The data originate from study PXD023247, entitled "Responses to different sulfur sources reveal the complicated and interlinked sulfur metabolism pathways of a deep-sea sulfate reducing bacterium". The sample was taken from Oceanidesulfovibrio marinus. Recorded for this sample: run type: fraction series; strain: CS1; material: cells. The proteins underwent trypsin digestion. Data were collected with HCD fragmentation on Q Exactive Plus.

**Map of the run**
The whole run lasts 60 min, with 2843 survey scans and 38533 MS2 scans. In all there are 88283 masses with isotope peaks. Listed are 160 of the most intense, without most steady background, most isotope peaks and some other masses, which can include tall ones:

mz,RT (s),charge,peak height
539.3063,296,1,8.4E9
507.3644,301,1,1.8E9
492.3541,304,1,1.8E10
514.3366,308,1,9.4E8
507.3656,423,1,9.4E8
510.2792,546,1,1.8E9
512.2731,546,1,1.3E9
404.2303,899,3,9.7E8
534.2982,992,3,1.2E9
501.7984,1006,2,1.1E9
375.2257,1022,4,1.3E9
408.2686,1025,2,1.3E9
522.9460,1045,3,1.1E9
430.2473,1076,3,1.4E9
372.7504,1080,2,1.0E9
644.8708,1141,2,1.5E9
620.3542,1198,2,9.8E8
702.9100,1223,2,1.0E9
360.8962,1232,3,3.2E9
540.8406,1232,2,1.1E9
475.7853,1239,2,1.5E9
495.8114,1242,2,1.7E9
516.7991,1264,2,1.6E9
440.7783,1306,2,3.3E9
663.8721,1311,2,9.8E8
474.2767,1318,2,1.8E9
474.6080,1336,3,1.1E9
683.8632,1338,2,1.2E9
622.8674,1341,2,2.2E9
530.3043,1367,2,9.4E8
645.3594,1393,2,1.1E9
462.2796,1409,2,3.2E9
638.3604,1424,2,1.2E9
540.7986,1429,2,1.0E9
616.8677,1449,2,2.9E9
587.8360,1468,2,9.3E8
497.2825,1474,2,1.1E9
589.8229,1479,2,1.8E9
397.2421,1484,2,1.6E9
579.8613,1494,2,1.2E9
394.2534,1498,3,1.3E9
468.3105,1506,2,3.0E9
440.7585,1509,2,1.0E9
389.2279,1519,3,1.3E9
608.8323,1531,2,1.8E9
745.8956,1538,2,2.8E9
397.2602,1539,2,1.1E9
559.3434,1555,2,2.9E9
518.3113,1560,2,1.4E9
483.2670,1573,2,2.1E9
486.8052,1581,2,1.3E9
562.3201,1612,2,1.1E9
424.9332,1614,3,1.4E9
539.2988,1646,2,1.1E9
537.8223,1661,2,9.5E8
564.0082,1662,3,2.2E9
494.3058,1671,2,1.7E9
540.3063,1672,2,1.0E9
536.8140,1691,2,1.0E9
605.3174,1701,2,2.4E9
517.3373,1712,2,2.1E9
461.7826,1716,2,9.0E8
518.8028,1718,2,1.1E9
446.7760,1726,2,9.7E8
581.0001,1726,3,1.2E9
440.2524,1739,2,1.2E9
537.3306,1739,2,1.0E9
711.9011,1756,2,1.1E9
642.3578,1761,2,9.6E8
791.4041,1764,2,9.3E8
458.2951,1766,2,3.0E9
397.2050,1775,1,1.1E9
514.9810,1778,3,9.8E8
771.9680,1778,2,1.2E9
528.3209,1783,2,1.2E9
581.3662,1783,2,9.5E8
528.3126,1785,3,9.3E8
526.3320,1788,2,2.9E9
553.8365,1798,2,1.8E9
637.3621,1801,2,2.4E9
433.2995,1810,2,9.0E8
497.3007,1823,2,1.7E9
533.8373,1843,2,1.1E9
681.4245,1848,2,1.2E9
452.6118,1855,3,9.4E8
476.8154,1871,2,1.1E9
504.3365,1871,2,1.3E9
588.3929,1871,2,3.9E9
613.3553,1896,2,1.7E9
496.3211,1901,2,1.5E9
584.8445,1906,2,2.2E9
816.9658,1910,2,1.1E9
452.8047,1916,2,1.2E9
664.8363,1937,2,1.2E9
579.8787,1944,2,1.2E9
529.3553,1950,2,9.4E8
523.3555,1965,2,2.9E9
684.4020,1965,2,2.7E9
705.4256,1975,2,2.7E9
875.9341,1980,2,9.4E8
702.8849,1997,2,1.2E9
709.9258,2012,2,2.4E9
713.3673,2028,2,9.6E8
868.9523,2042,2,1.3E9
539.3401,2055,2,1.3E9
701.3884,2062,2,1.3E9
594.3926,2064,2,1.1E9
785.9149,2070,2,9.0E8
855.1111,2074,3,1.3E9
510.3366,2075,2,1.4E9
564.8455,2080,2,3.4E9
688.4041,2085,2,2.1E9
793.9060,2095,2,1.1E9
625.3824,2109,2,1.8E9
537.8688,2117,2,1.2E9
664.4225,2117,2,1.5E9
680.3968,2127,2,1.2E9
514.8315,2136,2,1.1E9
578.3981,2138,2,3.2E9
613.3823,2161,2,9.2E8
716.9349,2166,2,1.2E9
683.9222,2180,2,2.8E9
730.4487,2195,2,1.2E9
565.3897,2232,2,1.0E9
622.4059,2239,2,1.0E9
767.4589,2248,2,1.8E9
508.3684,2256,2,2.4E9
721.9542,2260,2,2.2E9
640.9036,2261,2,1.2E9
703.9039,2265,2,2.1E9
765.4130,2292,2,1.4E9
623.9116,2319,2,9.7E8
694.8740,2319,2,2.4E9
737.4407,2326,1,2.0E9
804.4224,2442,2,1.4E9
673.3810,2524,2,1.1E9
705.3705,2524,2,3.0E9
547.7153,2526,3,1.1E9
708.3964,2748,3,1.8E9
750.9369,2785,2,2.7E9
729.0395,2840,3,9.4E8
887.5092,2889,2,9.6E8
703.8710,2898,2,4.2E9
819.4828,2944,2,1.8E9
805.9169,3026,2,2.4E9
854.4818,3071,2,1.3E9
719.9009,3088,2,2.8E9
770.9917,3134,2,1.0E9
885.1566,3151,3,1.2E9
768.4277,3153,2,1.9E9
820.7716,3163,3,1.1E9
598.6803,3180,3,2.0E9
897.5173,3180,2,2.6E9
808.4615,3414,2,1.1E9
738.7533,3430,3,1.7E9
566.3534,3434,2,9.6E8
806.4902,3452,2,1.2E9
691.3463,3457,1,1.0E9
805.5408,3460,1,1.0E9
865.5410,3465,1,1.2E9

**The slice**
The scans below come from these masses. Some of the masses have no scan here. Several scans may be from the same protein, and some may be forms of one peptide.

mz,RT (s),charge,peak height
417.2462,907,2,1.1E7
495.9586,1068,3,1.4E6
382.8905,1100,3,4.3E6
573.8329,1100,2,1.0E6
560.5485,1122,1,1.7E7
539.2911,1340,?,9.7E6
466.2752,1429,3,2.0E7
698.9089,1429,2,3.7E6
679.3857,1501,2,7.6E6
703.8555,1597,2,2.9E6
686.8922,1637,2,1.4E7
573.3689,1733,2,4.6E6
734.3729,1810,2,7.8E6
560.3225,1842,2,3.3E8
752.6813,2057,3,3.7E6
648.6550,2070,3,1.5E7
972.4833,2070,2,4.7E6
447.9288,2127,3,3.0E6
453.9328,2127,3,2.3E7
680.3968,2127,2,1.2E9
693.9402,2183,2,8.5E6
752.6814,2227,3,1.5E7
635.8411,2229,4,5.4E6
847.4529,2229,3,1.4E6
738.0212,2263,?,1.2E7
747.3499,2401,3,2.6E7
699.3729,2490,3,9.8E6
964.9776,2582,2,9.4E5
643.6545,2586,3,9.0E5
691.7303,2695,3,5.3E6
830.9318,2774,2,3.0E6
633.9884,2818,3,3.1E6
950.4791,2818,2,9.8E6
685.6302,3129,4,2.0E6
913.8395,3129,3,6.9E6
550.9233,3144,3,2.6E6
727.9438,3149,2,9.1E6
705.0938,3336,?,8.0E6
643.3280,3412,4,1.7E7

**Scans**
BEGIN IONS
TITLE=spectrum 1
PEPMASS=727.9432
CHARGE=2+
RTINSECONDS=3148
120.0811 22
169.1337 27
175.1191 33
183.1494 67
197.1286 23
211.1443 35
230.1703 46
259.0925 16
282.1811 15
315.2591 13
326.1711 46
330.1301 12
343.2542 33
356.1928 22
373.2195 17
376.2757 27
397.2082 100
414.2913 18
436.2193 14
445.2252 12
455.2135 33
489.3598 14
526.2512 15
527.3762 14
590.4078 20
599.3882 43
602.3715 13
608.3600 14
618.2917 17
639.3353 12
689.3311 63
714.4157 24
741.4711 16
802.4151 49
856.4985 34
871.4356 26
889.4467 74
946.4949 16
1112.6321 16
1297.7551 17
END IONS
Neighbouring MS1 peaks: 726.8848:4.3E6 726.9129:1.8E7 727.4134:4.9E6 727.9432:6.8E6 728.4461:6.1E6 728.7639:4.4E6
What it could be:
1. [+229.1629]-LALVN[+0.9840]DIIPTR (prob. 0.99)
Source protein: L,D-transpeptidase catalytic domain (E8L03_10390, A0ABX6NGZ4)
Peaks accounted for: 230.1703 whole tag | 599.3882 y5+ | 856.4985 b6+ | 175.1191 y1+ | 343.2542 b1+ | 714.4157 y6+ | 356.1928 y3-NH3+ | 414.2913 b2+ | 373.2195 y3+ | 1112.6321 y10+ | 741.4711 b5+ | 527.3762 b3+ | 315.2591 a1+ | 330.1301 internal-VN[+0.9840]D

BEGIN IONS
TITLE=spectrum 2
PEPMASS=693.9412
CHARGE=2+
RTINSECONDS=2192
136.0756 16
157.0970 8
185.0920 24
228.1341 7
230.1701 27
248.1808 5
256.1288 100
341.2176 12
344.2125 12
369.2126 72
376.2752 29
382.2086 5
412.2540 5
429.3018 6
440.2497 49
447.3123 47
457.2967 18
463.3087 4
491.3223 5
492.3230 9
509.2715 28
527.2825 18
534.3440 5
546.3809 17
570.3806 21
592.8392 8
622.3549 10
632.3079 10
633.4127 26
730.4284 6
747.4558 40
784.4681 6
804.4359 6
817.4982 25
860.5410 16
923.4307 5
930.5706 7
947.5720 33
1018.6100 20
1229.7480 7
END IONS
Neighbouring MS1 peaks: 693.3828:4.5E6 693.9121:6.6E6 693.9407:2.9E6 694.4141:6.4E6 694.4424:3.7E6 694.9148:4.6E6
What it could be:
1. [+229.1629]-NILPSVASK[+229.1629] (prob. 0.99)
Source protein: L,D-transpeptidase catalytic domain (E8L03_10390, A0ABX6NGZ4)
Peaks accounted for: 376.2752 y1+ | 230.1701 whole tag | 633.4127 y4+ | 817.4982 y6+ | 570.3806 b3+ | 457.2967 b2+ | 344.2125 b1+ | 429.3018 a2+ | 534.3440 y3+ | 463.3087 y2+

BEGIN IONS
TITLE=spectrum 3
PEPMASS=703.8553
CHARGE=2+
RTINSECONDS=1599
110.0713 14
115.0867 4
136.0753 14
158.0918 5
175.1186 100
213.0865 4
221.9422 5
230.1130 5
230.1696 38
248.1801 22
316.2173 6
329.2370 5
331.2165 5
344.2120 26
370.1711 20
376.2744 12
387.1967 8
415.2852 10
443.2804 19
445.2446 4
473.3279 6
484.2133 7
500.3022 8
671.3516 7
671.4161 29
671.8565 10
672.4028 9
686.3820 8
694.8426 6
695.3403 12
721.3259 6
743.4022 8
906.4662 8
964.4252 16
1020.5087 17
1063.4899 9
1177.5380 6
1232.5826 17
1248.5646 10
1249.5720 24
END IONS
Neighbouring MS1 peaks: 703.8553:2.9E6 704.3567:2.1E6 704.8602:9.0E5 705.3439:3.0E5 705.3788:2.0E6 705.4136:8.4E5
What it could be:
1. [+229.1629]-NVGWGYNPDR (prob. 0.99)
Source protein: L,D-transpeptidase catalytic domain (E8L03_10390, A0ABX6NGZ4)
Peaks accounted for: 175.1186 y1+ | 230.1696 whole tag | 344.2120 b1+ | 370.1711 y3-NH3+ | 443.2804 b2+ | 1020.5087 b7+ | 1232.5826 b9+ | 964.4252 y8+ | 136.0753 immonium Y | 695.3403 precursor-NH3++ | 415.2852 a2+ | 1063.4899 y9+ | 500.3022 b3+ | 387.1967 y3+ | 743.4022 b5+ | 686.3820 b4+ | 906.4662 b6+ | 484.2133 y4-NH3+ | 316.2173 a1+ | 694.8426 precursor-H2O++ | 721.3259 y6+ | 158.0918 y1-NH3+ | 213.0865 internal-PD

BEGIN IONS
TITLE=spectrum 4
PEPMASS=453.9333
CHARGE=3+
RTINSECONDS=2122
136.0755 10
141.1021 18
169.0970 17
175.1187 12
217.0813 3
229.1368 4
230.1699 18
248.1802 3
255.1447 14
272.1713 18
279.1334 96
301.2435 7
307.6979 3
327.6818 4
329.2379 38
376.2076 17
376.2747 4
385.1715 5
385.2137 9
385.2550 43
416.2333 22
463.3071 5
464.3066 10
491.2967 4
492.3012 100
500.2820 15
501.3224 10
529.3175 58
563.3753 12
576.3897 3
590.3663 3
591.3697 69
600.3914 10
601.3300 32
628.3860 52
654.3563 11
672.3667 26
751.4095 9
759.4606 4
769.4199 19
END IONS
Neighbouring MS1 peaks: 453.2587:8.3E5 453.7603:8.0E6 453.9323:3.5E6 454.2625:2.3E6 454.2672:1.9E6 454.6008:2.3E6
What it could be:
1. [+229.1629]-VYVPATDIPR (prob. 0.99)
Source protein: Small ribosomal subunit protein uS8 (rpsH, A0A6P1ZCN8)
Peaks accounted for: 492.3012 b2+ | 591.3697 b3+ | 385.2550 y3+ | 329.2379 b1+ | 601.3300 y5+ | 672.3667 y6+ | 769.4199 y7+ | 272.1713 y2+ | 230.1699 whole tag | 141.1021 internal-PA-CO | 376.2076 y7-H2O++ | 169.0970 internal-PA | 500.2820 y4+ | 255.1447 y2-NH3+ | 175.1187 y1+ | 563.3753 a3+ | 654.3563 y6-H2O+ | 136.0755 immonium Y | 464.3066 a2+ | 751.4095 y7-H2O+ | 385.2137 y7++ | 301.2435 a1+ | 385.1715 internal-PATD | 327.6818 y6-H2O++ | 759.4606 b5+ | 217.0813 internal-TD

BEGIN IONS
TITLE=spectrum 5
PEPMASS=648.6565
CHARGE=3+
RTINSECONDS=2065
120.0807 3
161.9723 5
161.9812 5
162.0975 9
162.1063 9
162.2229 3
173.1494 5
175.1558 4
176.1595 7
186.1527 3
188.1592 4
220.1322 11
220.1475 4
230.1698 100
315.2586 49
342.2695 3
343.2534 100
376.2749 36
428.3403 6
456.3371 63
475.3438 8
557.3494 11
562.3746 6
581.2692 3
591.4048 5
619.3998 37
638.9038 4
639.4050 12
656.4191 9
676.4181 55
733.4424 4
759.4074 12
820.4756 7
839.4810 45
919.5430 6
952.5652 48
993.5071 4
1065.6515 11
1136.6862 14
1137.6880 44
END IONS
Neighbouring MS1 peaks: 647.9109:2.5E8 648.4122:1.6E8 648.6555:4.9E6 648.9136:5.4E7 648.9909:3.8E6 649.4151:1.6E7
What it could be:
1. [+229.1629]-ISDVDVSSEM[+15.9949]TNFVR (prob. 0.60)
Source protein: Flagellin (DQK91_00320, A0A6P1ZKT9), if the peptide is right
Peaks accounted for: 343.2534 b1+ | 230.1698 whole tag | 315.2586 a1+ | 759.4074 b5+ | 120.0807 immonium F

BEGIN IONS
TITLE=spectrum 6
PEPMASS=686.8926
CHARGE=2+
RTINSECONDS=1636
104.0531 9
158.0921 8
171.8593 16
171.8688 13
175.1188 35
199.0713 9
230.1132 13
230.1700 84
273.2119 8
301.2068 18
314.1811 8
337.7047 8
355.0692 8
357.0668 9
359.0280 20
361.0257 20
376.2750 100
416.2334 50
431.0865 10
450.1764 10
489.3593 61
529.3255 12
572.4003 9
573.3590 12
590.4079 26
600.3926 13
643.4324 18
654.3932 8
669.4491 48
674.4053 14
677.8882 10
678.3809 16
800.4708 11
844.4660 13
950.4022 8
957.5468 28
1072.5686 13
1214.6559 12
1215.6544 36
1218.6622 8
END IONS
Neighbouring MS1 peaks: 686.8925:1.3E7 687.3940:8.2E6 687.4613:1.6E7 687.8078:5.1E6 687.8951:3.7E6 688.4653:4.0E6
What it could be:
1. [+229.1629]-ADISALNQGVR (prob. 0.55)
2. [+229.1629]-ADIASLNQGVR (prob. 0.35)
The fragments do not clearly separate these candidates.
Source protein: Flagellin (DQK91_00320, A0A6P1ZKT9), if the peptide is right
Fragments explained for the first candidate: 230.1700 whole tag | 416.2334 b2+ | 175.1188 y1+ | 957.5468 y9+ | 301.2068 b1+ | 678.3809 precursor-NH3++ | 844.4660 y8+ | 1072.5686 y10+ | 800.4708 b6+ | 677.8882 precursor-H2O++ | 273.2119 a1+ | 158.0921 y1-NH3+ | 314.1811 y3-NH3+

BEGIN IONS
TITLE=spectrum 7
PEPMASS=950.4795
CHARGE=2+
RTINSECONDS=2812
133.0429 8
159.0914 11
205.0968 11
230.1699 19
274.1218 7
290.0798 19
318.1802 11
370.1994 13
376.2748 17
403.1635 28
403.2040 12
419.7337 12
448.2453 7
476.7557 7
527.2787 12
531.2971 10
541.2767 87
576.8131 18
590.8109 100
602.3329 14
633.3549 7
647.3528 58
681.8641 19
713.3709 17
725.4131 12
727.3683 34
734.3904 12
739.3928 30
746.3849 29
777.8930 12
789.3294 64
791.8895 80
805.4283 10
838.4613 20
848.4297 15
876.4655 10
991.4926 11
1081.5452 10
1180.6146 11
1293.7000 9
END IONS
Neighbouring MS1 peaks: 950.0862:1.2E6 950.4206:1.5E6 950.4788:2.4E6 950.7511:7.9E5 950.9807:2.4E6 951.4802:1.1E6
What it could be:
1. [+229.1629]-ATEAHVGGEVLC[+57.0215]EIW (prob. 0.99)
Source protein: Small ribosomal subunit protein uS8 (rpsH, A0A6P1ZCN8)
Peaks accounted for: 590.8109 b10++ | 541.2767 b9++ | 791.8895 b13++ | 647.3528 b11++ | 727.3683 b12++ | 739.3928 b5+ | 403.1635 internal-LC[+57.0215]E | 838.4613 b6+ | 290.0798 internal-C[+57.0215]E | 230.1699 whole tag | 848.4297 b14++ | 602.3329 b4+ | 1180.6146 b10+ | 159.0914 immonium W | 205.0968 y1+ | 318.1802 y2+ | 1081.5452 b9+ | 531.2971 b3+ | 1293.7000 b11+ | 133.0429 immonium C(cam) | 274.1218 internal-LC[+57.0215] | 448.2453 b7++ | 476.7557 b8++

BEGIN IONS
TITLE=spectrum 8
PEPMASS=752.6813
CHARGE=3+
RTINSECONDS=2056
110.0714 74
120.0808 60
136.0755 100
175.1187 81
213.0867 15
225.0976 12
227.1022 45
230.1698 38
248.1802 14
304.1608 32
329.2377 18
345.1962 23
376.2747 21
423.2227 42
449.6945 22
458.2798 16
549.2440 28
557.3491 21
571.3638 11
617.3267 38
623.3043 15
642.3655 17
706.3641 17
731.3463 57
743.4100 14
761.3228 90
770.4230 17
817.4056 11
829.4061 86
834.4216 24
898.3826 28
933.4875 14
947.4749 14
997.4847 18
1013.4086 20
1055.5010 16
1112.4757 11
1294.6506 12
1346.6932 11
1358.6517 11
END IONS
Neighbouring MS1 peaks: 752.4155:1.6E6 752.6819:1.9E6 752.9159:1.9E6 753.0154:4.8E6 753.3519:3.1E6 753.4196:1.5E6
What it could be:
1. [+229.1629]-TM[+15.9949]LDQYFVDHPDQMDR (prob. 0.99)
Source protein: Uncharacterized protein (DQK91_06495, A0A6P1ZLJ5)
Peaks accounted for: 136.0755 immonium Y | 761.3228 y6+ | 175.1187 y1+ | 110.0714 immonium H | 120.0808 immonium F | 731.3463 precursor-CH4SO+++ | 230.1698 whole tag | 898.3826 y7+ | 549.2440 y4+ | 834.4216 b5+ | 449.6945 y7++ | 1013.4086 y8+ | 997.4847 b6+ | 770.4230 b5-CH4SO+ | 706.3641 b4+ | 642.3655 b4-CH4SO+ | 213.0867 internal-PD | 933.4875 b6-CH4SO+ | 1294.6506 b9-CH4SO+ | 1112.4757 y9+ | 1358.6517 b9+

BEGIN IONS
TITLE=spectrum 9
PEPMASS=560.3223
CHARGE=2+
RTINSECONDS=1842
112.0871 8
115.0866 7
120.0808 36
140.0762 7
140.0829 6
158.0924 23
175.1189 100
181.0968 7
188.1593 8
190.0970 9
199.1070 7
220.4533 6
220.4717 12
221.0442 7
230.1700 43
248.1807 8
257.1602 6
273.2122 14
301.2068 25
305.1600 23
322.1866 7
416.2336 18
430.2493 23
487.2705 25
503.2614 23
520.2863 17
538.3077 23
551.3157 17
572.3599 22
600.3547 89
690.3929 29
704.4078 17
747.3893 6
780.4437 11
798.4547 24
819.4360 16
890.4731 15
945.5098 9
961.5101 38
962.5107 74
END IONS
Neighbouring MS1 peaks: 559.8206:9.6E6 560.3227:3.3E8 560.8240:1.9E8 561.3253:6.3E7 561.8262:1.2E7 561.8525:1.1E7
What it could be:
1. [+229.1629]-AEGLPTFR (prob. 0.99)
Source protein: L,D-transpeptidase catalytic domain (E8L03_10390, A0ABX6NGZ4)
Peaks accounted for: 175.1189 y1+ | 600.3547 b4+ | 230.1700 whole tag | 120.0808 immonium F | 690.3929 y6+ | 301.2068 b1+ | 487.2705 b3+ | 798.4547 b6+ | 503.2614 y4-NH3+ | 158.0924 y1-NH3+ | 305.1600 y2-NH3+ | 430.2493 b2+ | 572.3599 a4+ | 520.2863 y4+ | 551.3157 precursor-H2O++ | 819.4360 y7+ | 273.2122 a1+ | 780.4437 b6-H2O+ | 112.0871 immonium R-NH3 | 199.1070 internal-PT | 322.1866 y2+ | 181.0968 internal-PT-H2O

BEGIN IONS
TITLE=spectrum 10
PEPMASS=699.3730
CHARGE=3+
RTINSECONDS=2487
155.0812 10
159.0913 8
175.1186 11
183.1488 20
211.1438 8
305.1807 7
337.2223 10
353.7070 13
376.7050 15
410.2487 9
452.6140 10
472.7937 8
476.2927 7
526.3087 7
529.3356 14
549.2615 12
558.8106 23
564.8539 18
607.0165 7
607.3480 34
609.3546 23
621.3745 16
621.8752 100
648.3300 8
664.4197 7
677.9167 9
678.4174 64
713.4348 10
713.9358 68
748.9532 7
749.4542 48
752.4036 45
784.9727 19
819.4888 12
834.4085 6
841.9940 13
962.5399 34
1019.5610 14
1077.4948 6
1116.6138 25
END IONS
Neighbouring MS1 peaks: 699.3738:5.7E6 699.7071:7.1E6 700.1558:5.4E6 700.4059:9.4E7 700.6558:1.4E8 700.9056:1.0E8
What it could be:
1. [+229.1629]-HELPIVTGADWVASTDR (prob. 0.90)
Source protein: Uncharacterized protein (DQK91_06495, A0A6P1ZLJ5)
Peaks accounted for: 609.3546 b3+ | 353.7070 b4++ | 549.2615 y5+ | 819.4888 b5+ | 175.1186 y1+ | 410.2487 b5++ | 648.3300 y6+ | 159.0913 immonium W | 305.1807 b3++ | 834.4085 y7+ | 1077.4948 y10+

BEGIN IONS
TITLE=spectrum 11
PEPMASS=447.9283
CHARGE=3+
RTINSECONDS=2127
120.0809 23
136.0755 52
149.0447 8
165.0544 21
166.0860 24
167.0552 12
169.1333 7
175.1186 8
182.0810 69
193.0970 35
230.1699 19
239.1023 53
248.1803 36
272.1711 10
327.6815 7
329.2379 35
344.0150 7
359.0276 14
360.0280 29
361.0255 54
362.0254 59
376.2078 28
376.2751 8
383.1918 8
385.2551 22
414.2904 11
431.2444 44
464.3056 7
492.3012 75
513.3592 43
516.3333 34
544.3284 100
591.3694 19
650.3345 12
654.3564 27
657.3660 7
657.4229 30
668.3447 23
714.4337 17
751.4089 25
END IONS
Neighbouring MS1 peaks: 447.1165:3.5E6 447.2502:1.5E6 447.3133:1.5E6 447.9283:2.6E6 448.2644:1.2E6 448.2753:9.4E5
Relative to scan 4, the neutral mass is about 18.01 Da lighter. The peaks in common include scan 4's b1+, b2+, b3+, y1+, y2+ and y3+. Moved by the same mass, divided by the ion's charge: scan 4's y6+ to 654.3564, y7+ to 751.4089, y7++ to 376.2078.
What it could be:
1. [+229.1629]-VYVPAT[-18.0106]DIPR (prob. 0.55)
2. [+229.1629]-VYVPATD[-18.0106]IPR (prob. 0.35)
Too few site-determining ions to place the modification firmly.
Source protein: Small ribosomal subunit protein uS8 (rpsH, A0A6P1ZCN8)
Fragments explained for the first candidate: 492.3012 b2+ | 136.0755 immonium Y | 329.2379 b1+ | 376.2078 y7++ | 654.3564 y6+ | 751.4089 y7+ | 385.2551 y3+ | 230.1699 whole tag | 591.3694 b3+ | 272.1711 y2+ | 175.1186 y1+ | 383.1918 internal-AT[-18.0106]DI | 464.3056 a2+ | 327.6815 y6++

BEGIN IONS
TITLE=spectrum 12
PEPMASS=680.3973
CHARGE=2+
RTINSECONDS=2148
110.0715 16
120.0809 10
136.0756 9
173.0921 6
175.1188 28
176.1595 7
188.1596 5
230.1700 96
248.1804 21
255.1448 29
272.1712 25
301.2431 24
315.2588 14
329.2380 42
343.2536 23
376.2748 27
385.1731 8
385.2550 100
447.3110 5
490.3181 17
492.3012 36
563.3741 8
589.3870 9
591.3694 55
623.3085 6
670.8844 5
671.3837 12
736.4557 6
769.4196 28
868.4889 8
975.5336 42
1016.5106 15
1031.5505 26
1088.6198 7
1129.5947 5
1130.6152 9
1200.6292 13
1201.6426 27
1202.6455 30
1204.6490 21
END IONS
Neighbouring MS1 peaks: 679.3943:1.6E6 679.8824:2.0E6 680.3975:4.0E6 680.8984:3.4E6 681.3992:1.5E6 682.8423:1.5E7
The same neutral mass as scan 4, in a different charge state and at about the same time. Recurring here: scan 4's b1+, b2+, b3+, y1+, y2+, y3+ and y7+.
What it could be:
1. [+229.1629]-VYVPATDIPR (prob. 0.99)
Source protein: Small ribosomal subunit protein uS8 (rpsH, A0A6P1ZCN8)
Peaks accounted for: 385.2550 y3+ | 230.1700 whole tag | 591.3694 b3+ | 329.2380 b1+ | 975.5336 b7+ | 492.3012 b2+ | 255.1448 y2-NH3+ | 175.1188 y1+ | 769.4196 y7+ | 1031.5505 y9+ | 272.1712 y2+ | 301.2431 a1+ | 671.3837 precursor-H2O++ | 136.0756 immonium Y | 385.1731 internal-PATD | 868.4889 y8+ | 563.3741 a3+ | 1088.6198 b8+ | 173.0921 internal-AT

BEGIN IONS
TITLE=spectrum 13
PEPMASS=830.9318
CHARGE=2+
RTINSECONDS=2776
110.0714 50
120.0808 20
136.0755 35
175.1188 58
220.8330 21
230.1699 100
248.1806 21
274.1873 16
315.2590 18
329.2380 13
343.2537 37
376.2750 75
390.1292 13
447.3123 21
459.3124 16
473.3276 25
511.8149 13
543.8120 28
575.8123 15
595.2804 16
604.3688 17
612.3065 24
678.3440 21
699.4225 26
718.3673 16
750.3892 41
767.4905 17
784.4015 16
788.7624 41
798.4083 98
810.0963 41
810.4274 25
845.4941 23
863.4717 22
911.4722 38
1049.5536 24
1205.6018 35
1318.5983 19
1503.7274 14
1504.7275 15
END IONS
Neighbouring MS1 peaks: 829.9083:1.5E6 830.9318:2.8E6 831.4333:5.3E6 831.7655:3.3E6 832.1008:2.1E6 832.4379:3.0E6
What it could be:
1. [+229.1629]-LYEDLWPGGPER (prob. 0.90)
Source protein: Ribonuclease 3 (rnc, A0ABX6NE23)
Peaks accounted for: 230.1699 whole tag | 175.1188 y1+ | 750.3892 b4+ | 911.4722 y8+ | 343.2537 b1+ | 136.0755 immonium Y | 1049.5536 b6+ | 612.3065 y6+ | 863.4717 b5+ | 1318.5983 y11+ | 315.2590 a1+ | 595.2804 y6-NH3+

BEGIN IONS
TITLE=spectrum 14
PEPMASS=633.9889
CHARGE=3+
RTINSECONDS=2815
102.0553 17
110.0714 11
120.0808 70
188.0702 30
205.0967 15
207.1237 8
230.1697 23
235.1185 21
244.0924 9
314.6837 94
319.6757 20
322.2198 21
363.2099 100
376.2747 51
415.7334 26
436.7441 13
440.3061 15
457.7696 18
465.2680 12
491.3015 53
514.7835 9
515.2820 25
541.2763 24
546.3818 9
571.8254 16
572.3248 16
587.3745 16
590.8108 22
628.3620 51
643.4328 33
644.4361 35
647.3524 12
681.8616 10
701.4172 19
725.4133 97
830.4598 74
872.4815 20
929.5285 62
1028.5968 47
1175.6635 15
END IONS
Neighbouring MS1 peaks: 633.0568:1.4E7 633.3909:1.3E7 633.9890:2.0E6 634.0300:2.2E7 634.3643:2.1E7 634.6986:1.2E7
Same neutral mass as scan 7, at another charge and at about the same time. Shared peaks include that scan's b9++, b10++, b11++ and y1+.
What it could be:
1. [+229.1629]-ATEAHVGGEVLC[+57.0215]EIW (prob. 0.90)
Source protein: Small ribosomal subunit protein uS8 (rpsH, A0A6P1ZCN8)
Peaks accounted for: 541.2763 b9++ | 230.1697 whole tag | 590.8108 b10++ | 102.0553 immonium E | 205.0967 y1+ | 647.3524 b11++ | 110.0714 immonium H

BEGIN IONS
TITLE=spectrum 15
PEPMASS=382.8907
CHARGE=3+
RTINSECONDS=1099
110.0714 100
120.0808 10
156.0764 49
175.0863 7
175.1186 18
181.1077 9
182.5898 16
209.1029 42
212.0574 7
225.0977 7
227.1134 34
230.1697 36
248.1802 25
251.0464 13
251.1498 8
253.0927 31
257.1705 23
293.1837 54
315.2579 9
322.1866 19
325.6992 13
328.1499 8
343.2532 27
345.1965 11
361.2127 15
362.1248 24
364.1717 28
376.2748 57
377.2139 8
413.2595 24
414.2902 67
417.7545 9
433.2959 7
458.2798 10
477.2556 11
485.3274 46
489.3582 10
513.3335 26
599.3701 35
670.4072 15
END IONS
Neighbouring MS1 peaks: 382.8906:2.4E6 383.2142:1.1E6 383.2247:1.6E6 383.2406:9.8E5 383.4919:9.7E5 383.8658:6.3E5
What it could be:
1. [+229.1629]-IAANALHAH (prob. 0.99)
Source protein: Pyridine nucleotide-disulfide oxidoreductase (DQK91_19245, A0A6P1ZDZ0)
Peaks accounted for: 110.0714 immonium H | 414.2902 b2+ | 156.0764 y1+ | 485.3274 b3+ | 209.1029 y2-H2O+ | 230.1697 whole tag | 599.3701 b4+ | 227.1134 y2+ | 364.1717 y3+ | 343.2532 b1+ | 322.1866 internal-ALH | 182.5898 y3++ | 670.4072 b5+ | 477.2556 y4+ | 315.2579 a1+ | 251.1498 internal-LH | 377.2139 precursor-NH3+++

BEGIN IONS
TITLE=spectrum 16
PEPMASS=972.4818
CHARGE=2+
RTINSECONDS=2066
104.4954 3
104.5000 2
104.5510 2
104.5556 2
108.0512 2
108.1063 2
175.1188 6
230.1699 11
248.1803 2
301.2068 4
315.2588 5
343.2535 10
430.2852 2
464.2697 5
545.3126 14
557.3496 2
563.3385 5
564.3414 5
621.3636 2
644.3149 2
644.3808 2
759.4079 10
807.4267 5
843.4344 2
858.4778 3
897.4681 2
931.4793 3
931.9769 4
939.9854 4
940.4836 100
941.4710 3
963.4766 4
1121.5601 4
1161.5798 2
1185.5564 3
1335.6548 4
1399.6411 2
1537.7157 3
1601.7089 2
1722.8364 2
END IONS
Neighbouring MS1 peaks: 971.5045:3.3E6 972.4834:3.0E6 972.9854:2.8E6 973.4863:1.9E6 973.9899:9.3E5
What it could be:
1. [+229.1629]-ISDVDVSSEM[+15.9949]TNFVR (prob. 0.99)
Source protein: Flagellin (DQK91_00320, A0A6P1ZKT9)
Peaks accounted for: 940.4836 precursor-CH4SO++ | 545.3126 b3+ | 230.1699 whole tag | 759.4079 b5+ | 343.2535 b1+ | 175.1188 y1+ | 315.2588 a1+ | 963.4766 precursor-H2O++ | 1335.6548 y12-CH4SO+ | 1121.5601 y10-CH4SO+ | 1537.7157 y14-CH4SO+ | 858.4778 b6+ | 1185.5564 y10+ | 644.3808 b4+ | 430.2852 b2+ | 1399.6411 y12+ | 1601.7089 y14+ | 1161.5798 b9+

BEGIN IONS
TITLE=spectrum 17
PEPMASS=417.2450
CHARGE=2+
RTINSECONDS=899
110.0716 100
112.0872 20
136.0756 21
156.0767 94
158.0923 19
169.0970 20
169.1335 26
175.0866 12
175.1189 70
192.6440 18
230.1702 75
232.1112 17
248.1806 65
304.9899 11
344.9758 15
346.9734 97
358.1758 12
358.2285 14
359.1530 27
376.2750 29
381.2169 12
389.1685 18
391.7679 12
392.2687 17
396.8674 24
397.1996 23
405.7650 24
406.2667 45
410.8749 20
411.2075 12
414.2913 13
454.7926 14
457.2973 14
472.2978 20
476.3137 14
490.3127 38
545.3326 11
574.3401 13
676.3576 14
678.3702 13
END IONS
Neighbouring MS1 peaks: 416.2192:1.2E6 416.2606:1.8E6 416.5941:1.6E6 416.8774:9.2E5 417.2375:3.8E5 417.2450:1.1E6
What it could be: unknown

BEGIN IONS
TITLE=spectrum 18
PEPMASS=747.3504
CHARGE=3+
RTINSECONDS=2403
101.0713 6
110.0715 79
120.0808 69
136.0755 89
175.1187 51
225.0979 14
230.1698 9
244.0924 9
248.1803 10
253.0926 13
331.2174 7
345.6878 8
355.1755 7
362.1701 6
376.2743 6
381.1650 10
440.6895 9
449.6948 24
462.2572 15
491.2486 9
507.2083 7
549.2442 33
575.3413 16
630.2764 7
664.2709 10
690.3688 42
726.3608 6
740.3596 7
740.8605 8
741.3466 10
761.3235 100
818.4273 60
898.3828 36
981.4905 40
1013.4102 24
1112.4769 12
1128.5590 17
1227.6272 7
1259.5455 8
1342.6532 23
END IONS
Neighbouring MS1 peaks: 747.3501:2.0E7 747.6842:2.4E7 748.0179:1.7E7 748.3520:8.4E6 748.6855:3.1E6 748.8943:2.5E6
Against scan 8, the neutral mass is about 15.99 Da lighter. Shared peaks include scan 8's y1+, y4+, y6+, y7+, y7++, y8+ and y9+. Shifted by that mass: scan 8's b4+ to 690.3688, b5+ to 818.4273, b6+ to 981.4905, b9+ to 1342.6532.
What it could be:
1. [+229.1629]-TMLDQYFVDHPDQMDR (prob. 0.99)
Source protein: Uncharacterized protein (DQK91_06495, A0A6P1ZLJ5)
Peaks accounted for: 761.3235 y6+ | 136.0755 immonium Y | 110.0715 immonium H | 120.0808 immonium F | 818.4273 b5+ | 175.1187 y1+ | 690.3688 b4+ | 981.4905 b6+ | 898.3828 y7+ | 549.2442 y4+ | 1013.4102 y8+ | 449.6948 y7++ | 1342.6532 b9+ | 1128.5590 b7+ | 575.3413 b3+ | 462.2572 b2+ | 225.0979 internal-DH-CO | 253.0926 internal-DH | 1112.4769 y9+ | 664.2709 y5+ | 741.3466 precursor-H2O+++ | 381.1650 y6++ | 440.6895 y7-H2O++ | 230.1698 whole tag | 244.0924 internal-DQ | 1259.5455 y10+ | 740.8605 b10++ isotope | 507.2083 y8++ | 740.3596 b10++ | 630.2764 y10++ | 1227.6272 b8+ | 331.2174 b1+ | 362.1701 internal-FVD | 101.0713 immonium Q

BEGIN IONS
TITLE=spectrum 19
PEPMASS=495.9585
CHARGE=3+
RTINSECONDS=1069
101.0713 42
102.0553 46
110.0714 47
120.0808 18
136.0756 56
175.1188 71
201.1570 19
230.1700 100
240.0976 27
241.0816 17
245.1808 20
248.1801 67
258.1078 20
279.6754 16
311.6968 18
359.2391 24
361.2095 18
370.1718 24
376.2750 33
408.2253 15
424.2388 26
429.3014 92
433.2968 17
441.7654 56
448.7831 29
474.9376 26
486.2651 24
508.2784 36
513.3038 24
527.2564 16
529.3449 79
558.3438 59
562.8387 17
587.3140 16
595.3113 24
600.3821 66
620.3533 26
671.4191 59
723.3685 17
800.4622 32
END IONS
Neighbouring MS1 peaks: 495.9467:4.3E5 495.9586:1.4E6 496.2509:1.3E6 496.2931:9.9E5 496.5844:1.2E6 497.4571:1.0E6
What it could be:
1. K[+229.1629]AEQEAAGIALR (prob. 0.98)
Source protein: Ribonuclease 3 (rnc, A0ABX6NE23)
Peaks accounted for: 230.1700 whole tag | 429.3014 b2+ | 529.3449 y5+ | 175.1188 y1+ | 600.3821 y6+ | 671.4191 y7+ | 558.3438 b3+ | 102.0553 immonium E | 101.0713 immonium Q | 800.4622 y8+ | 359.2391 y3+ | 279.6754 b3++ | 408.2253 b5++

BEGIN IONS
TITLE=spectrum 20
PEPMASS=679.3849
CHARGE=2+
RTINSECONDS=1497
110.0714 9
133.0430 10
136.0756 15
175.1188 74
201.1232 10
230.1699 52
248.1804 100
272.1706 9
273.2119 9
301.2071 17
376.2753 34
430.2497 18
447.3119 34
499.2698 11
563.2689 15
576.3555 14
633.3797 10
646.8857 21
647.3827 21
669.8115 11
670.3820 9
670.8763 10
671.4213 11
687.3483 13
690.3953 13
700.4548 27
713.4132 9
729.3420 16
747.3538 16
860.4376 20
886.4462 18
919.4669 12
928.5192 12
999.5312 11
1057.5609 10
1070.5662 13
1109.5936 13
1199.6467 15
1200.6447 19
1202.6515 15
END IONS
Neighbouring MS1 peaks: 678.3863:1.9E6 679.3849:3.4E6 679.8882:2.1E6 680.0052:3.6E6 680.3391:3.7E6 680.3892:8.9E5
Compared with scan 19, this peptide measures about 128.10 Da lighter. Shared peaks include scan 19's y1+ and y7+. Moved by the same mass: that scan's b2+ to 301.2071 (b1+ here), b3+ to 430.2497 (b2+ here).
What it could be:
1. [+229.1629]-AEQEAAGIALR (prob. 0.99)
Source protein: Ribonuclease 3 (rnc, A0ABX6NE23)
Peaks accounted for: 175.1188 y1+ | 230.1699 whole tag | 886.4462 b7+ | 430.2497 b2+ | 301.2071 b1+ | 1070.5662 b9+ | 687.3483 b4+ | 928.5192 y9+ | 671.4213 y7+ | 999.5312 b8+ | 670.8763 precursor-NH3++ | 1057.5609 y10+ | 273.2119 a1+ | 670.3820 precursor-H2O++

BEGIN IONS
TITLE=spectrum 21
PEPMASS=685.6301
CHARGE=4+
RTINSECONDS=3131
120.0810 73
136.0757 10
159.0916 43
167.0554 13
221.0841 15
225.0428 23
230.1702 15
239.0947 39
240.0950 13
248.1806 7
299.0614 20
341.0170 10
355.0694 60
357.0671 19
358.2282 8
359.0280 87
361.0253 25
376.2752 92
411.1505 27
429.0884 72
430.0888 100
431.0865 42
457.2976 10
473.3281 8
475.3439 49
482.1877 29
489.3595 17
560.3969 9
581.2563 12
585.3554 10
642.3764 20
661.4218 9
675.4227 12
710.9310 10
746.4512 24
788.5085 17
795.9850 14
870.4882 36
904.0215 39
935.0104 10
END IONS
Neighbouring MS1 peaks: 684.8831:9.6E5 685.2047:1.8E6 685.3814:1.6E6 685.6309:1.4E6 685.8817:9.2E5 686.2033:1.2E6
What it could be:
1. [+229.1629]-QVQGIDPPFADHTLIDTWVK[+229.1629] selected as M+1 (prob. 0.90)
Source protein: Uncharacterized protein (DQK91_06495, A0A6P1ZLJ5)
Peaks accounted for: 376.2752 y1+ | 120.0810 immonium F | 475.3439 y2+ | 159.0916 immonium W | 870.4882 b6+ | 642.3764 b4+ | 230.1702 whole tag | 585.3554 b3+ | 935.0104 y14++ | 457.2976 b2+ | 661.4218 y3+ | 358.2282 b1+

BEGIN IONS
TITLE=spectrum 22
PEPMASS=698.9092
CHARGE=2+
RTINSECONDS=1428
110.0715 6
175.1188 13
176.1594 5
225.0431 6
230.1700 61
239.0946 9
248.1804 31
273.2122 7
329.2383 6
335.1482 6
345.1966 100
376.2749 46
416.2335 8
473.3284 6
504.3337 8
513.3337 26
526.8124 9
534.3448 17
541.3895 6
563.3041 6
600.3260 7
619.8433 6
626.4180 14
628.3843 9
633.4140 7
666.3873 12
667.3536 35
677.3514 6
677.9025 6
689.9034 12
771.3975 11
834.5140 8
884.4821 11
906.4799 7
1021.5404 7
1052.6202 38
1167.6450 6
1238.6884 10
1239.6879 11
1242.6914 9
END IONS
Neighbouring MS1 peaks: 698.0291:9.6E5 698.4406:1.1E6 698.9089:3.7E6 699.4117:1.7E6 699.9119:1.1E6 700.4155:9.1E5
What it could be:
1. [+229.1629]-N[+0.9840]AFHALHK[+229.1629] (prob. 0.99)
Source protein: Small ribosomal subunit protein uS8 (rpsH, A0A6P1ZCN8)
Peaks accounted for: 345.1966 b1+ | 230.1700 whole tag | 376.2749 y1+ | 1052.6202 y7+ | 513.3337 y2+ | 626.4180 y3+ | 689.9034 precursor-H2O++ | 771.3975 b5+ | 884.4821 b6+ | 526.8124 y7++ | 416.2335 b2+ | 834.5140 y5+ | 1021.5404 b7+ | 563.3041 b3+ | 110.0715 immonium H

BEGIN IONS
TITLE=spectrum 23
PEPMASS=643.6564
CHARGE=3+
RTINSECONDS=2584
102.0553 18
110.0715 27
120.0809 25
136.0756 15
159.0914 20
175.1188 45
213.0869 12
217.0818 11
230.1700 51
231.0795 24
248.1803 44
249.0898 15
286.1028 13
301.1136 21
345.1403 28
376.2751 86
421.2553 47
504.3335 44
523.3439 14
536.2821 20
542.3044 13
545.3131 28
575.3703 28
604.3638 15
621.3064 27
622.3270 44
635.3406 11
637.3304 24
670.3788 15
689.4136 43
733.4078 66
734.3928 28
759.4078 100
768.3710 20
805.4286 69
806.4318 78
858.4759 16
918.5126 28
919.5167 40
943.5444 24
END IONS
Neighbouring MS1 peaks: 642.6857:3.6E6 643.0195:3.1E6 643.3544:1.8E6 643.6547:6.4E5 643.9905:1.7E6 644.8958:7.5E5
Against scan 16, the neutral mass is about 15.00 Da lighter. The peaks in common include that scan's b3+, b5+, b6+ and y1+.
What it could be:
1. [+229.1629]-ISDVDVSSEMTN[+0.9840]FVR (prob. 0.99)
Source protein: Flagellin (DQK91_00320, A0A6P1ZKT9)
Peaks accounted for: 759.4078 b5+ | 230.1700 whole tag | 421.2553 y3+ | 175.1188 y1+ | 545.3131 b3+ | 120.0809 immonium F | 637.3304 y5+ | 768.3710 y6+ | 536.2821 y4+ | 102.0553 immonium E | 858.4759 b6+

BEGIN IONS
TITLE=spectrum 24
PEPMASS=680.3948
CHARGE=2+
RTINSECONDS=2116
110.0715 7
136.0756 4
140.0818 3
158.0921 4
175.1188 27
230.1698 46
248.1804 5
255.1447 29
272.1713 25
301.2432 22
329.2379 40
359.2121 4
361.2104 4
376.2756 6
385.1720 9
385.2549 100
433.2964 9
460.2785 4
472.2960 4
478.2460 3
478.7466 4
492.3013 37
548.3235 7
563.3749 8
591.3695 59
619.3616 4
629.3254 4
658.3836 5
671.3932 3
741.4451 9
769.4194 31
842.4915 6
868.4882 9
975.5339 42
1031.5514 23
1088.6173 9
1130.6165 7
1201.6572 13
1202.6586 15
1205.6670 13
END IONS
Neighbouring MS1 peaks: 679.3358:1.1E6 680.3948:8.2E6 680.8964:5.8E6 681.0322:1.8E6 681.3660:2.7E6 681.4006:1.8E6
Same neutral mass as scan 4, at another charge and at about the same time. The peaks in common include that scan's b1+, b2+, b3+, y1+, y2+, y3+ and y7+.
What it could be:
1. [+229.1629]-VYVPATDIPR (prob. 0.99)
Source protein: Small ribosomal subunit protein uS8 (rpsH, A0A6P1ZCN8)
Peaks accounted for: 385.2549 y3+ | 591.3695 b3+ | 230.1698 whole tag | 975.5339 b7+ | 329.2379 b1+ | 492.3013 b2+ | 769.4194 y7+ | 255.1447 y2-NH3+ | 175.1188 y1+ | 272.1713 y2+ | 1031.5514 y9+ | 301.2432 a1+ | 868.4882 y8+ | 1088.6173 b8+ | 741.4451 b5-H2O+ | 385.1720 internal-PATD | 563.3749 a3+ | 842.4915 b6-H2O+ | 158.0921 y1-NH3+ | 136.0756 immonium Y | 671.3932 precursor-H2O++

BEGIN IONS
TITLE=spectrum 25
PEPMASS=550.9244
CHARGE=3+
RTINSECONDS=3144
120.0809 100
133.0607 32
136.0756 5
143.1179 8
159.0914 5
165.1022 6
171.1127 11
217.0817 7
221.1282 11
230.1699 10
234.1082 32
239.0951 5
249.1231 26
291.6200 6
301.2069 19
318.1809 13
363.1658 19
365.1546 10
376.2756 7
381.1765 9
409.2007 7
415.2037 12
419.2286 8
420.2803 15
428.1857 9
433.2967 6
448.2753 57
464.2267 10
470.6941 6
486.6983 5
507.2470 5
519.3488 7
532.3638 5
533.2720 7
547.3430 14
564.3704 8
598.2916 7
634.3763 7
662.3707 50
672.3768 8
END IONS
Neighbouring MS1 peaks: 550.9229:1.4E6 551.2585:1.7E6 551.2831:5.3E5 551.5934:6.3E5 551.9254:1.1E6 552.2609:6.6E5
What it could be: none found

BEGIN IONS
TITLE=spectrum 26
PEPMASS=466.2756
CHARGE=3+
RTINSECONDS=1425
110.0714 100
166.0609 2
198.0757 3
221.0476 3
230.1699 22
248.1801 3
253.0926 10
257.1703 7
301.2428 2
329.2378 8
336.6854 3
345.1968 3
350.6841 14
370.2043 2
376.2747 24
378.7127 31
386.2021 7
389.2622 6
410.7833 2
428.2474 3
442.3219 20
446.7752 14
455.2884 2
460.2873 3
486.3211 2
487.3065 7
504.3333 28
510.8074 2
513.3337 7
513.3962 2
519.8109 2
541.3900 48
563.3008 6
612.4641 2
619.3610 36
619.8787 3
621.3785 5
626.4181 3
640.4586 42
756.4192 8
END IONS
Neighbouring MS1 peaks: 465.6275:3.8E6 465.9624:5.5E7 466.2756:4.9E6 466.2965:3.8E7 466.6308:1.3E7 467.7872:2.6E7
Same neutral mass as scan 22, at another charge and at about the same time. Shared peaks include scan 22's b1+, b3+, y1+, y2+ and y3+.
What it could be:
1. [+229.1629]-N[+0.9840]AFHALHK[+229.1629] (prob. 0.98)
Source protein: Small ribosomal subunit protein uS8 (rpsH, A0A6P1ZCN8)
Peaks accounted for: 110.0714 immonium H | 376.2747 y1+ | 230.1699 whole tag | 350.6841 b4++ | 513.3337 y2+ | 257.1703 y2++ | 386.2021 b5++ | 563.3008 b3+ | 345.1968 b1+ | 626.4181 y3+

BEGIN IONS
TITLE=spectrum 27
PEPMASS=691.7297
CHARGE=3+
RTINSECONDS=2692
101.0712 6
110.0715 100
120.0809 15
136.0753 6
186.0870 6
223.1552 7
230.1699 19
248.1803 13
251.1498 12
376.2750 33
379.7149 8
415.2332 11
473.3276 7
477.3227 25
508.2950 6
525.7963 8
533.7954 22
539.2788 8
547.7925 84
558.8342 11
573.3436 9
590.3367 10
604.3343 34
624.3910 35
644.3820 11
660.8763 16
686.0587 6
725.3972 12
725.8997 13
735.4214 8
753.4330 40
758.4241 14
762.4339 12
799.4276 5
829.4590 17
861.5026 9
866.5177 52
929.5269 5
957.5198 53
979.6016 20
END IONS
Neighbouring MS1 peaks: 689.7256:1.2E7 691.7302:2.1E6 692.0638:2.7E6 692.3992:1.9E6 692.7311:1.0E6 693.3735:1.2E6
What it could be:
1. [+229.1629]-ETLANAQHLLEFTK[+229.1629] (prob. 0.99)
Source protein: Histidine kinase domain-containing protein (DQK91_01595, A0A6P1ZL21)
Peaks accounted for: 110.0715 immonium H | 547.7925 b8++ | 957.5198 b7+ | 866.5177 y5+ | 753.4330 y4+ | 624.3910 y3+ | 604.3343 b9++ | 376.2750 y1+ | 477.3227 y2+ | 979.6016 y6+ | 230.1699 whole tag | 829.4590 b6+ | 660.8763 b10++ | 120.0809 immonium F | 758.4241 b5+ | 725.8997 b11++ isotope | 251.1498 internal-HL | 725.3972 b11++ | 644.3820 b4+ | 558.8342 y7++ | 573.3436 b3+ | 735.4214 y4-H2O+ | 539.2788 b8-NH3++ | 223.1552 internal-HL-CO | 101.0712 immonium Q | 186.0870 internal-AN | 686.0587 precursor-NH3+++ | 929.5269 a7+

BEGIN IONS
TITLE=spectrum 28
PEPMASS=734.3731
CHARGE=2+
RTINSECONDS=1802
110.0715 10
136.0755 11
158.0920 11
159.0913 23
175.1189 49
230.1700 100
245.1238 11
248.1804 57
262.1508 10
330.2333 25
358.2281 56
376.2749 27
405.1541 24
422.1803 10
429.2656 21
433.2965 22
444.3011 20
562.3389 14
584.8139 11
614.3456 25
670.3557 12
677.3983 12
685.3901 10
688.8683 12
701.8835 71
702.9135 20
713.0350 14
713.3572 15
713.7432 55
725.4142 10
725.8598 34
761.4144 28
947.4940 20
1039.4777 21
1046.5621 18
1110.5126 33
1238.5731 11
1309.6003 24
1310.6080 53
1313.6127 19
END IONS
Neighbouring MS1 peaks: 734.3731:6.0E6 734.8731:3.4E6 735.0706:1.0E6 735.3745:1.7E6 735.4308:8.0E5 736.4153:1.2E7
What it could be:
1. [+229.1629]-QAGQFWVC[+57.0215]SR (prob. 0.99)
Source protein: L,D-transpeptidase catalytic domain (E8L03_10390, A0ABX6NGZ4)
Peaks accounted for: 230.1700 whole tag | 358.2281 b1+ | 175.1189 y1+ | 725.8598 precursor-NH3++ | 1110.5126 y9+ | 761.4144 b5+ | 330.2333 a1+ | 614.3456 b4+ | 405.1541 y3-NH3+ | 159.0913 immonium W | 429.2656 b2+ | 1039.4777 y8+ | 947.4940 b6+ | 1046.5621 b7+ | 158.0920 y1-NH3+ | 245.1238 y2-NH3+ | 262.1508 y2+ | 422.1803 y3+

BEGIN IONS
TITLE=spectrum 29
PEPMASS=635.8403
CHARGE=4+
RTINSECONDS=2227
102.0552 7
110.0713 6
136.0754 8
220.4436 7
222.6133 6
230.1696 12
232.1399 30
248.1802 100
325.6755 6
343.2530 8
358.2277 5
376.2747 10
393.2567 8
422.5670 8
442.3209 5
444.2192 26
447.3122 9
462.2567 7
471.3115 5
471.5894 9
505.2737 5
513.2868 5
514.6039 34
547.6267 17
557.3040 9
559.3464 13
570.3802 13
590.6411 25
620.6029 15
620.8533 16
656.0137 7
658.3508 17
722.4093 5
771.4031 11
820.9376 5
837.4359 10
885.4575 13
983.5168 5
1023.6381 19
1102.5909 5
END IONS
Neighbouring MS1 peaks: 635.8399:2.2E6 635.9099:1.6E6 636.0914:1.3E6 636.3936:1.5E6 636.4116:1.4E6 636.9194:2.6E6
What it could be:
1. [+229.1629]-GPEHEK[+229.1629]EFEVELTLPDGR (prob. 0.99)
Source protein: Ribonuclease 3 (rnc, A0ABX6NE23)
Peaks accounted for: 514.6039 b9+++ | 232.1399 y2+ | 444.2192 y4+ | 590.6411 b11+++ | 658.3508 y6+ | 547.6267 b10+++ | 885.4575 b11++ | 230.1696 whole tag | 771.4031 b9++ | 471.5894 b8+++ | 557.3040 y5+ | 422.5670 b7+++ | 102.0552 immonium E | 110.0713 immonium H | 222.6133 y4++ | 325.6755 b4++ | 983.5168 b13-H2O++ | 513.2868 b3+ | 820.9376 b10++

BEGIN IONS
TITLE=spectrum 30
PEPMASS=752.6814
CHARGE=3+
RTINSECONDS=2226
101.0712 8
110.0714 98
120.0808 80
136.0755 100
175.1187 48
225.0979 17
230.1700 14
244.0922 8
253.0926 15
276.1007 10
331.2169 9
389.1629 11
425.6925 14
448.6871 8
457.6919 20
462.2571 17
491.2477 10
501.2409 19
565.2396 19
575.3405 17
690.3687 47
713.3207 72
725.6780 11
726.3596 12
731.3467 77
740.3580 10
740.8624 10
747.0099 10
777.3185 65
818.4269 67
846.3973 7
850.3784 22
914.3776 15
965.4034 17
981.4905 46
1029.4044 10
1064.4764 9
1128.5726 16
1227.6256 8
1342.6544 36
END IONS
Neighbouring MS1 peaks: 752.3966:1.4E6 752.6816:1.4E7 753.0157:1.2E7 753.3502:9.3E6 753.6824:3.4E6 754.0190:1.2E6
Against scan 18, this peptide measures about 15.99 Da heavier. Recurring here: that scan's b3+, b4+, b5+, b6+, b8+, b9+, b10++ and y1+. Shifted by that mass, divided by the ion's charge: that scan's y4+ to 565.2396, y6+ to 777.3185, y6++ to 389.1629, y7+ to 914.3776, y7++ to 457.6919.
What it could be:
1. [+229.1629]-TMLDQYFVDHPDQM[+15.9949]DR (prob. 0.99)
Source protein: Uncharacterized protein (DQK91_06495, A0A6P1ZLJ5)
Peaks accounted for: 136.0755 immonium Y | 110.0714 immonium H | 120.0808 immonium F | 731.3467 precursor-CH4SO+++ | 713.3207 y6-CH4SO+ | 818.4269 b5+ | 777.3185 y6+ | 175.1187 y1+ | 690.3687 b4+ | 981.4905 b6+ | 1342.6544 b9+ | 850.3784 y7-CH4SO+ | 457.6919 y7++ | 501.2409 y4-CH4SO+ | 565.2396 y4+ | 575.3405 b3+ | 462.2571 b2+ | 965.4034 y8-CH4SO+ | 225.0979 internal-DH-CO | 914.3776 y7+ | 253.0926 internal-DH | 230.1700 whole tag | 425.6925 y7-CH4SO++ | 389.1629 y6++ | 1029.4044 y8+ | 747.0099 precursor-NH3+++ | 740.8624 b10++ isotope | 740.3580 b10++ | 276.1007 internal-QM[+15.9949] | 1064.4764 y9-CH4SO+ | 331.2169 b1+ | 1227.6256 b8+ | 448.6871 y7-H2O++ | 101.0712 immonium Q | 244.0922 internal-DQ | 846.3973 b12++

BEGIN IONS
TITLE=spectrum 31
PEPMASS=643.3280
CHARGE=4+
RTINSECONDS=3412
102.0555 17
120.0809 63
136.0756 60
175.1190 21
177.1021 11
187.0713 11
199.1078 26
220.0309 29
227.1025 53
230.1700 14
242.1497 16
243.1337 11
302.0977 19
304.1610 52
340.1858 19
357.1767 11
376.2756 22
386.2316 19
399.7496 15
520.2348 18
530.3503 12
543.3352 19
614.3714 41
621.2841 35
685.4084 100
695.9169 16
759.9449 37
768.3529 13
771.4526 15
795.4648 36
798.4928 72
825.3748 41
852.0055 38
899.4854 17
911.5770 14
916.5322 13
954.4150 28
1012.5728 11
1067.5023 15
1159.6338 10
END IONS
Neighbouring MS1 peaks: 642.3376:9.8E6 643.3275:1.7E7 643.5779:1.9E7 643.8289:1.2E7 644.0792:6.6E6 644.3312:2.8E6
What it could be:
1. [+229.1629]-EAIAAILQDEGYIEGFTTDER (prob. 0.99)
Source protein: Small ribosomal subunit protein uS8 (rpsH, A0A6P1ZCN8)
Peaks accounted for: 685.4084 b5+ | 798.4928 b6+ | 120.0809 immonium F | 136.0756 immonium Y | 304.1610 y2+ | 825.3748 y7+ | 614.3714 b4+ | 621.2841 y5+ | 954.4150 y8+ | 175.1190 y1+ | 302.0977 internal-DEG | 543.3352 b3+ | 520.2348 y4+ | 102.0555 immonium E | 242.1497 internal-LQ | 1067.5023 y9+ | 911.5770 b7+ | 230.1700 whole tag | 768.3529 y6+ | 357.1767 internal-LQD | 243.1337 internal-IE | 187.0713 internal-EG

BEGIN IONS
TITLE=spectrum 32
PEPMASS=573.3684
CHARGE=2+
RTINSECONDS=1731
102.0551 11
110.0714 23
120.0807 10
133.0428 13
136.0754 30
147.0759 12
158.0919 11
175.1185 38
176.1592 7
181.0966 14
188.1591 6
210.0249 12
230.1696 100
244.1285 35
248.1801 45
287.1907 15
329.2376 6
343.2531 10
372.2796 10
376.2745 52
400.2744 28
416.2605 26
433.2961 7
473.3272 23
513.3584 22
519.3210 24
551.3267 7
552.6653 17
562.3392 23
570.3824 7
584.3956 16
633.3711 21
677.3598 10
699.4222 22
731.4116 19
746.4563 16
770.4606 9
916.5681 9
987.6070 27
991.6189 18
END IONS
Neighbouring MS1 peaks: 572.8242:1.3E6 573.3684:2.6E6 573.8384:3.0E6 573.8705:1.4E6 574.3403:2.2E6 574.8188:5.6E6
What it could be:
1. [+229.1629]-GLLAGQ[+0.9840]K[+229.1629] (prob. 0.98)
Source protein: Small ribosomal subunit protein uS8 (rpsH, A0A6P1ZCN8)
Peaks accounted for: 230.1696 whole tag | 376.2745 y1+ | 400.2744 b2+ | 562.3392 y3+ | 513.3584 b3+ | 633.3711 y4+ | 746.4563 y5+ | 584.3956 b4+ | 287.1907 b1+ | 372.2796 a2+ | 770.4606 b6+

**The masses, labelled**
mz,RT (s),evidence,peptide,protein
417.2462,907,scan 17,not assigned,-
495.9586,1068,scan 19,K[+229.1629]AEQEAAGIALR,rnc
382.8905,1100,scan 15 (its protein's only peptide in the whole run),[+229.1629]-IAANALHAH,Pyridine nucleotide-disulfide oxidoreductase (A0A6P1ZDZ0) (rests on one peptide)
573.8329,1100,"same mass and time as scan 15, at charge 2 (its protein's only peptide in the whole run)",[+229.1629]-IAANALHAH,Pyridine nucleotide-disulfide oxidoreductase (A0A6P1ZDZ0) (rests on one peptide)
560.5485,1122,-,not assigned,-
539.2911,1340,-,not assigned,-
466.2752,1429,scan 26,[+229.1629]-N[+0.9840]AFHALHK[+229.1629],rpsH
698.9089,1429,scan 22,[+229.1629]-N[+0.9840]AFHALHK[+229.1629],rpsH
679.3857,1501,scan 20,[+229.1629]-AEQEAAGIALR,rnc
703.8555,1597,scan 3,[+229.1629]-NVGWGYNPDR,"L,D-transpeptidase catalytic domain (A0ABX6NGZ4)"
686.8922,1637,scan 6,[+229.1629]-ADISALNQGVR (uncertain),"Flagellin (A0A6P1ZKT9), if the peptide is right"
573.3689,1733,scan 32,[+229.1629]-GLLAGQ[+0.9840]K[+229.1629],rpsH
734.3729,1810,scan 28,[+229.1629]-QAGQFWVC[+57.0215]SR,"L,D-transpeptidase catalytic domain (A0ABX6NGZ4)"
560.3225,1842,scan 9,[+229.1629]-AEGLPTFR,"L,D-transpeptidase catalytic domain (A0ABX6NGZ4)"
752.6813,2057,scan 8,[+229.1629]-TM[+15.9949]LDQYFVDHPDQMDR,Uncharacterized protein (A0A6P1ZLJ5)
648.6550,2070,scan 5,[+229.1629]-ISDVDVSSEM[+15.9949]TNFVR (uncertain),"Flagellin (A0A6P1ZKT9), if the peptide is right"
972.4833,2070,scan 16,[+229.1629]-ISDVDVSSEM[+15.9949]TNFVR,Flagellin (A0A6P1ZKT9)
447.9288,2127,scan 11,[+229.1629]-VYVPAT[-18.0106]DIPR (site uncertain),rpsH
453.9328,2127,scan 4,[+229.1629]-VYVPATDIPR,rpsH
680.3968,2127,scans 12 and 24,[+229.1629]-VYVPATDIPR,rpsH
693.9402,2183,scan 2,[+229.1629]-NILPSVASK[+229.1629],"L,D-transpeptidase catalytic domain (A0ABX6NGZ4)"
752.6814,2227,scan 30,[+229.1629]-TMLDQYFVDHPDQM[+15.9949]DR,Uncharacterized protein (A0A6P1ZLJ5)
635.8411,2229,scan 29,[+229.1629]-GPEHEK[+229.1629]EFEVELTLPDGR,rnc
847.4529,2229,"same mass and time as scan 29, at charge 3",[+229.1629]-GPEHEK[+229.1629]EFEVELTLPDGR,rnc
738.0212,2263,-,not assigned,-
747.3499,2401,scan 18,[+229.1629]-TMLDQYFVDHPDQMDR,Uncharacterized protein (A0A6P1ZLJ5)
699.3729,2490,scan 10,[+229.1629]-HELPIVTGADWVASTDR,Uncharacterized protein (A0A6P1ZLJ5)
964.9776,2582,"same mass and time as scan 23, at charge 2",[+229.1629]-ISDVDVSSEMTN[+0.9840]FVR,Flagellin (A0A6P1ZKT9)
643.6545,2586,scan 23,[+229.1629]-ISDVDVSSEMTN[+0.9840]FVR,Flagellin (A0A6P1ZKT9)
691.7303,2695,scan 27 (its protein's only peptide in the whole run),[+229.1629]-ETLANAQHLLEFTK[+229.1629],Histidine kinase domain-containing protein (A0A6P1ZL21) (rests on one peptide)
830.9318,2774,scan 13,[+229.1629]-LYEDLWPGGPER,rnc
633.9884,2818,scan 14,[+229.1629]-ATEAHVGGEVLC[+57.0215]EIW,rpsH
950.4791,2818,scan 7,[+229.1629]-ATEAHVGGEVLC[+57.0215]EIW,rpsH
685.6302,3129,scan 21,[+229.1629]-QVQGIDPPFADHTLIDTWVK[+229.1629] selected as M+1,Uncharacterized protein (A0A6P1ZLJ5)
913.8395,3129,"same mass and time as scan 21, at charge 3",[+229.1629]-QVQGIDPPFADHTLIDTWVK[+229.1629] selected as M+1,Uncharacterized protein (A0A6P1ZLJ5)
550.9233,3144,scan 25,not assigned,-
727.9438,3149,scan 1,[+229.1629]-LALVN[+0.9840]DIIPTR,"L,D-transpeptidase catalytic domain (A0ABX6NGZ4)"
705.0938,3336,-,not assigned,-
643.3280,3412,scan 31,[+229.1629]-EAIAAILQDEGYIEGFTTDER,rpsH

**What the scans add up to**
- Scans 1, 2, 3, 9 and 28: 5 peptides of L,D-transpeptidase catalytic domain (E8L03_10390, A0ABX6NGZ4). These scans cover residues 215-225, 380-389, 409-425 and 552-561 of its 567 residues.
- Scans 4, 7, 11, 12, 14, 22, 24, 26, 31 and 32: 5 peptides of Small ribosomal subunit protein uS8 (rpsH, A0A6P1ZCN8). These scans cover residues 16-23, 34-54, 82-91 and 106-127 of its 127 residues.
- Scans 8, 10, 18, 21 and 30: 3 peptides of Uncharacterized protein (DQK91_06495, A0A6P1ZLJ5). These scans cover residues 28-44, 62-81 and 93-108 of its 129 residues.
- Scans 13, 19, 20 and 29: 4 peptides of Ribonuclease 3 (rnc, A0ABX6NE23). These scans cover residues 149-160, 191-208 and 219-230 of its 238 residues.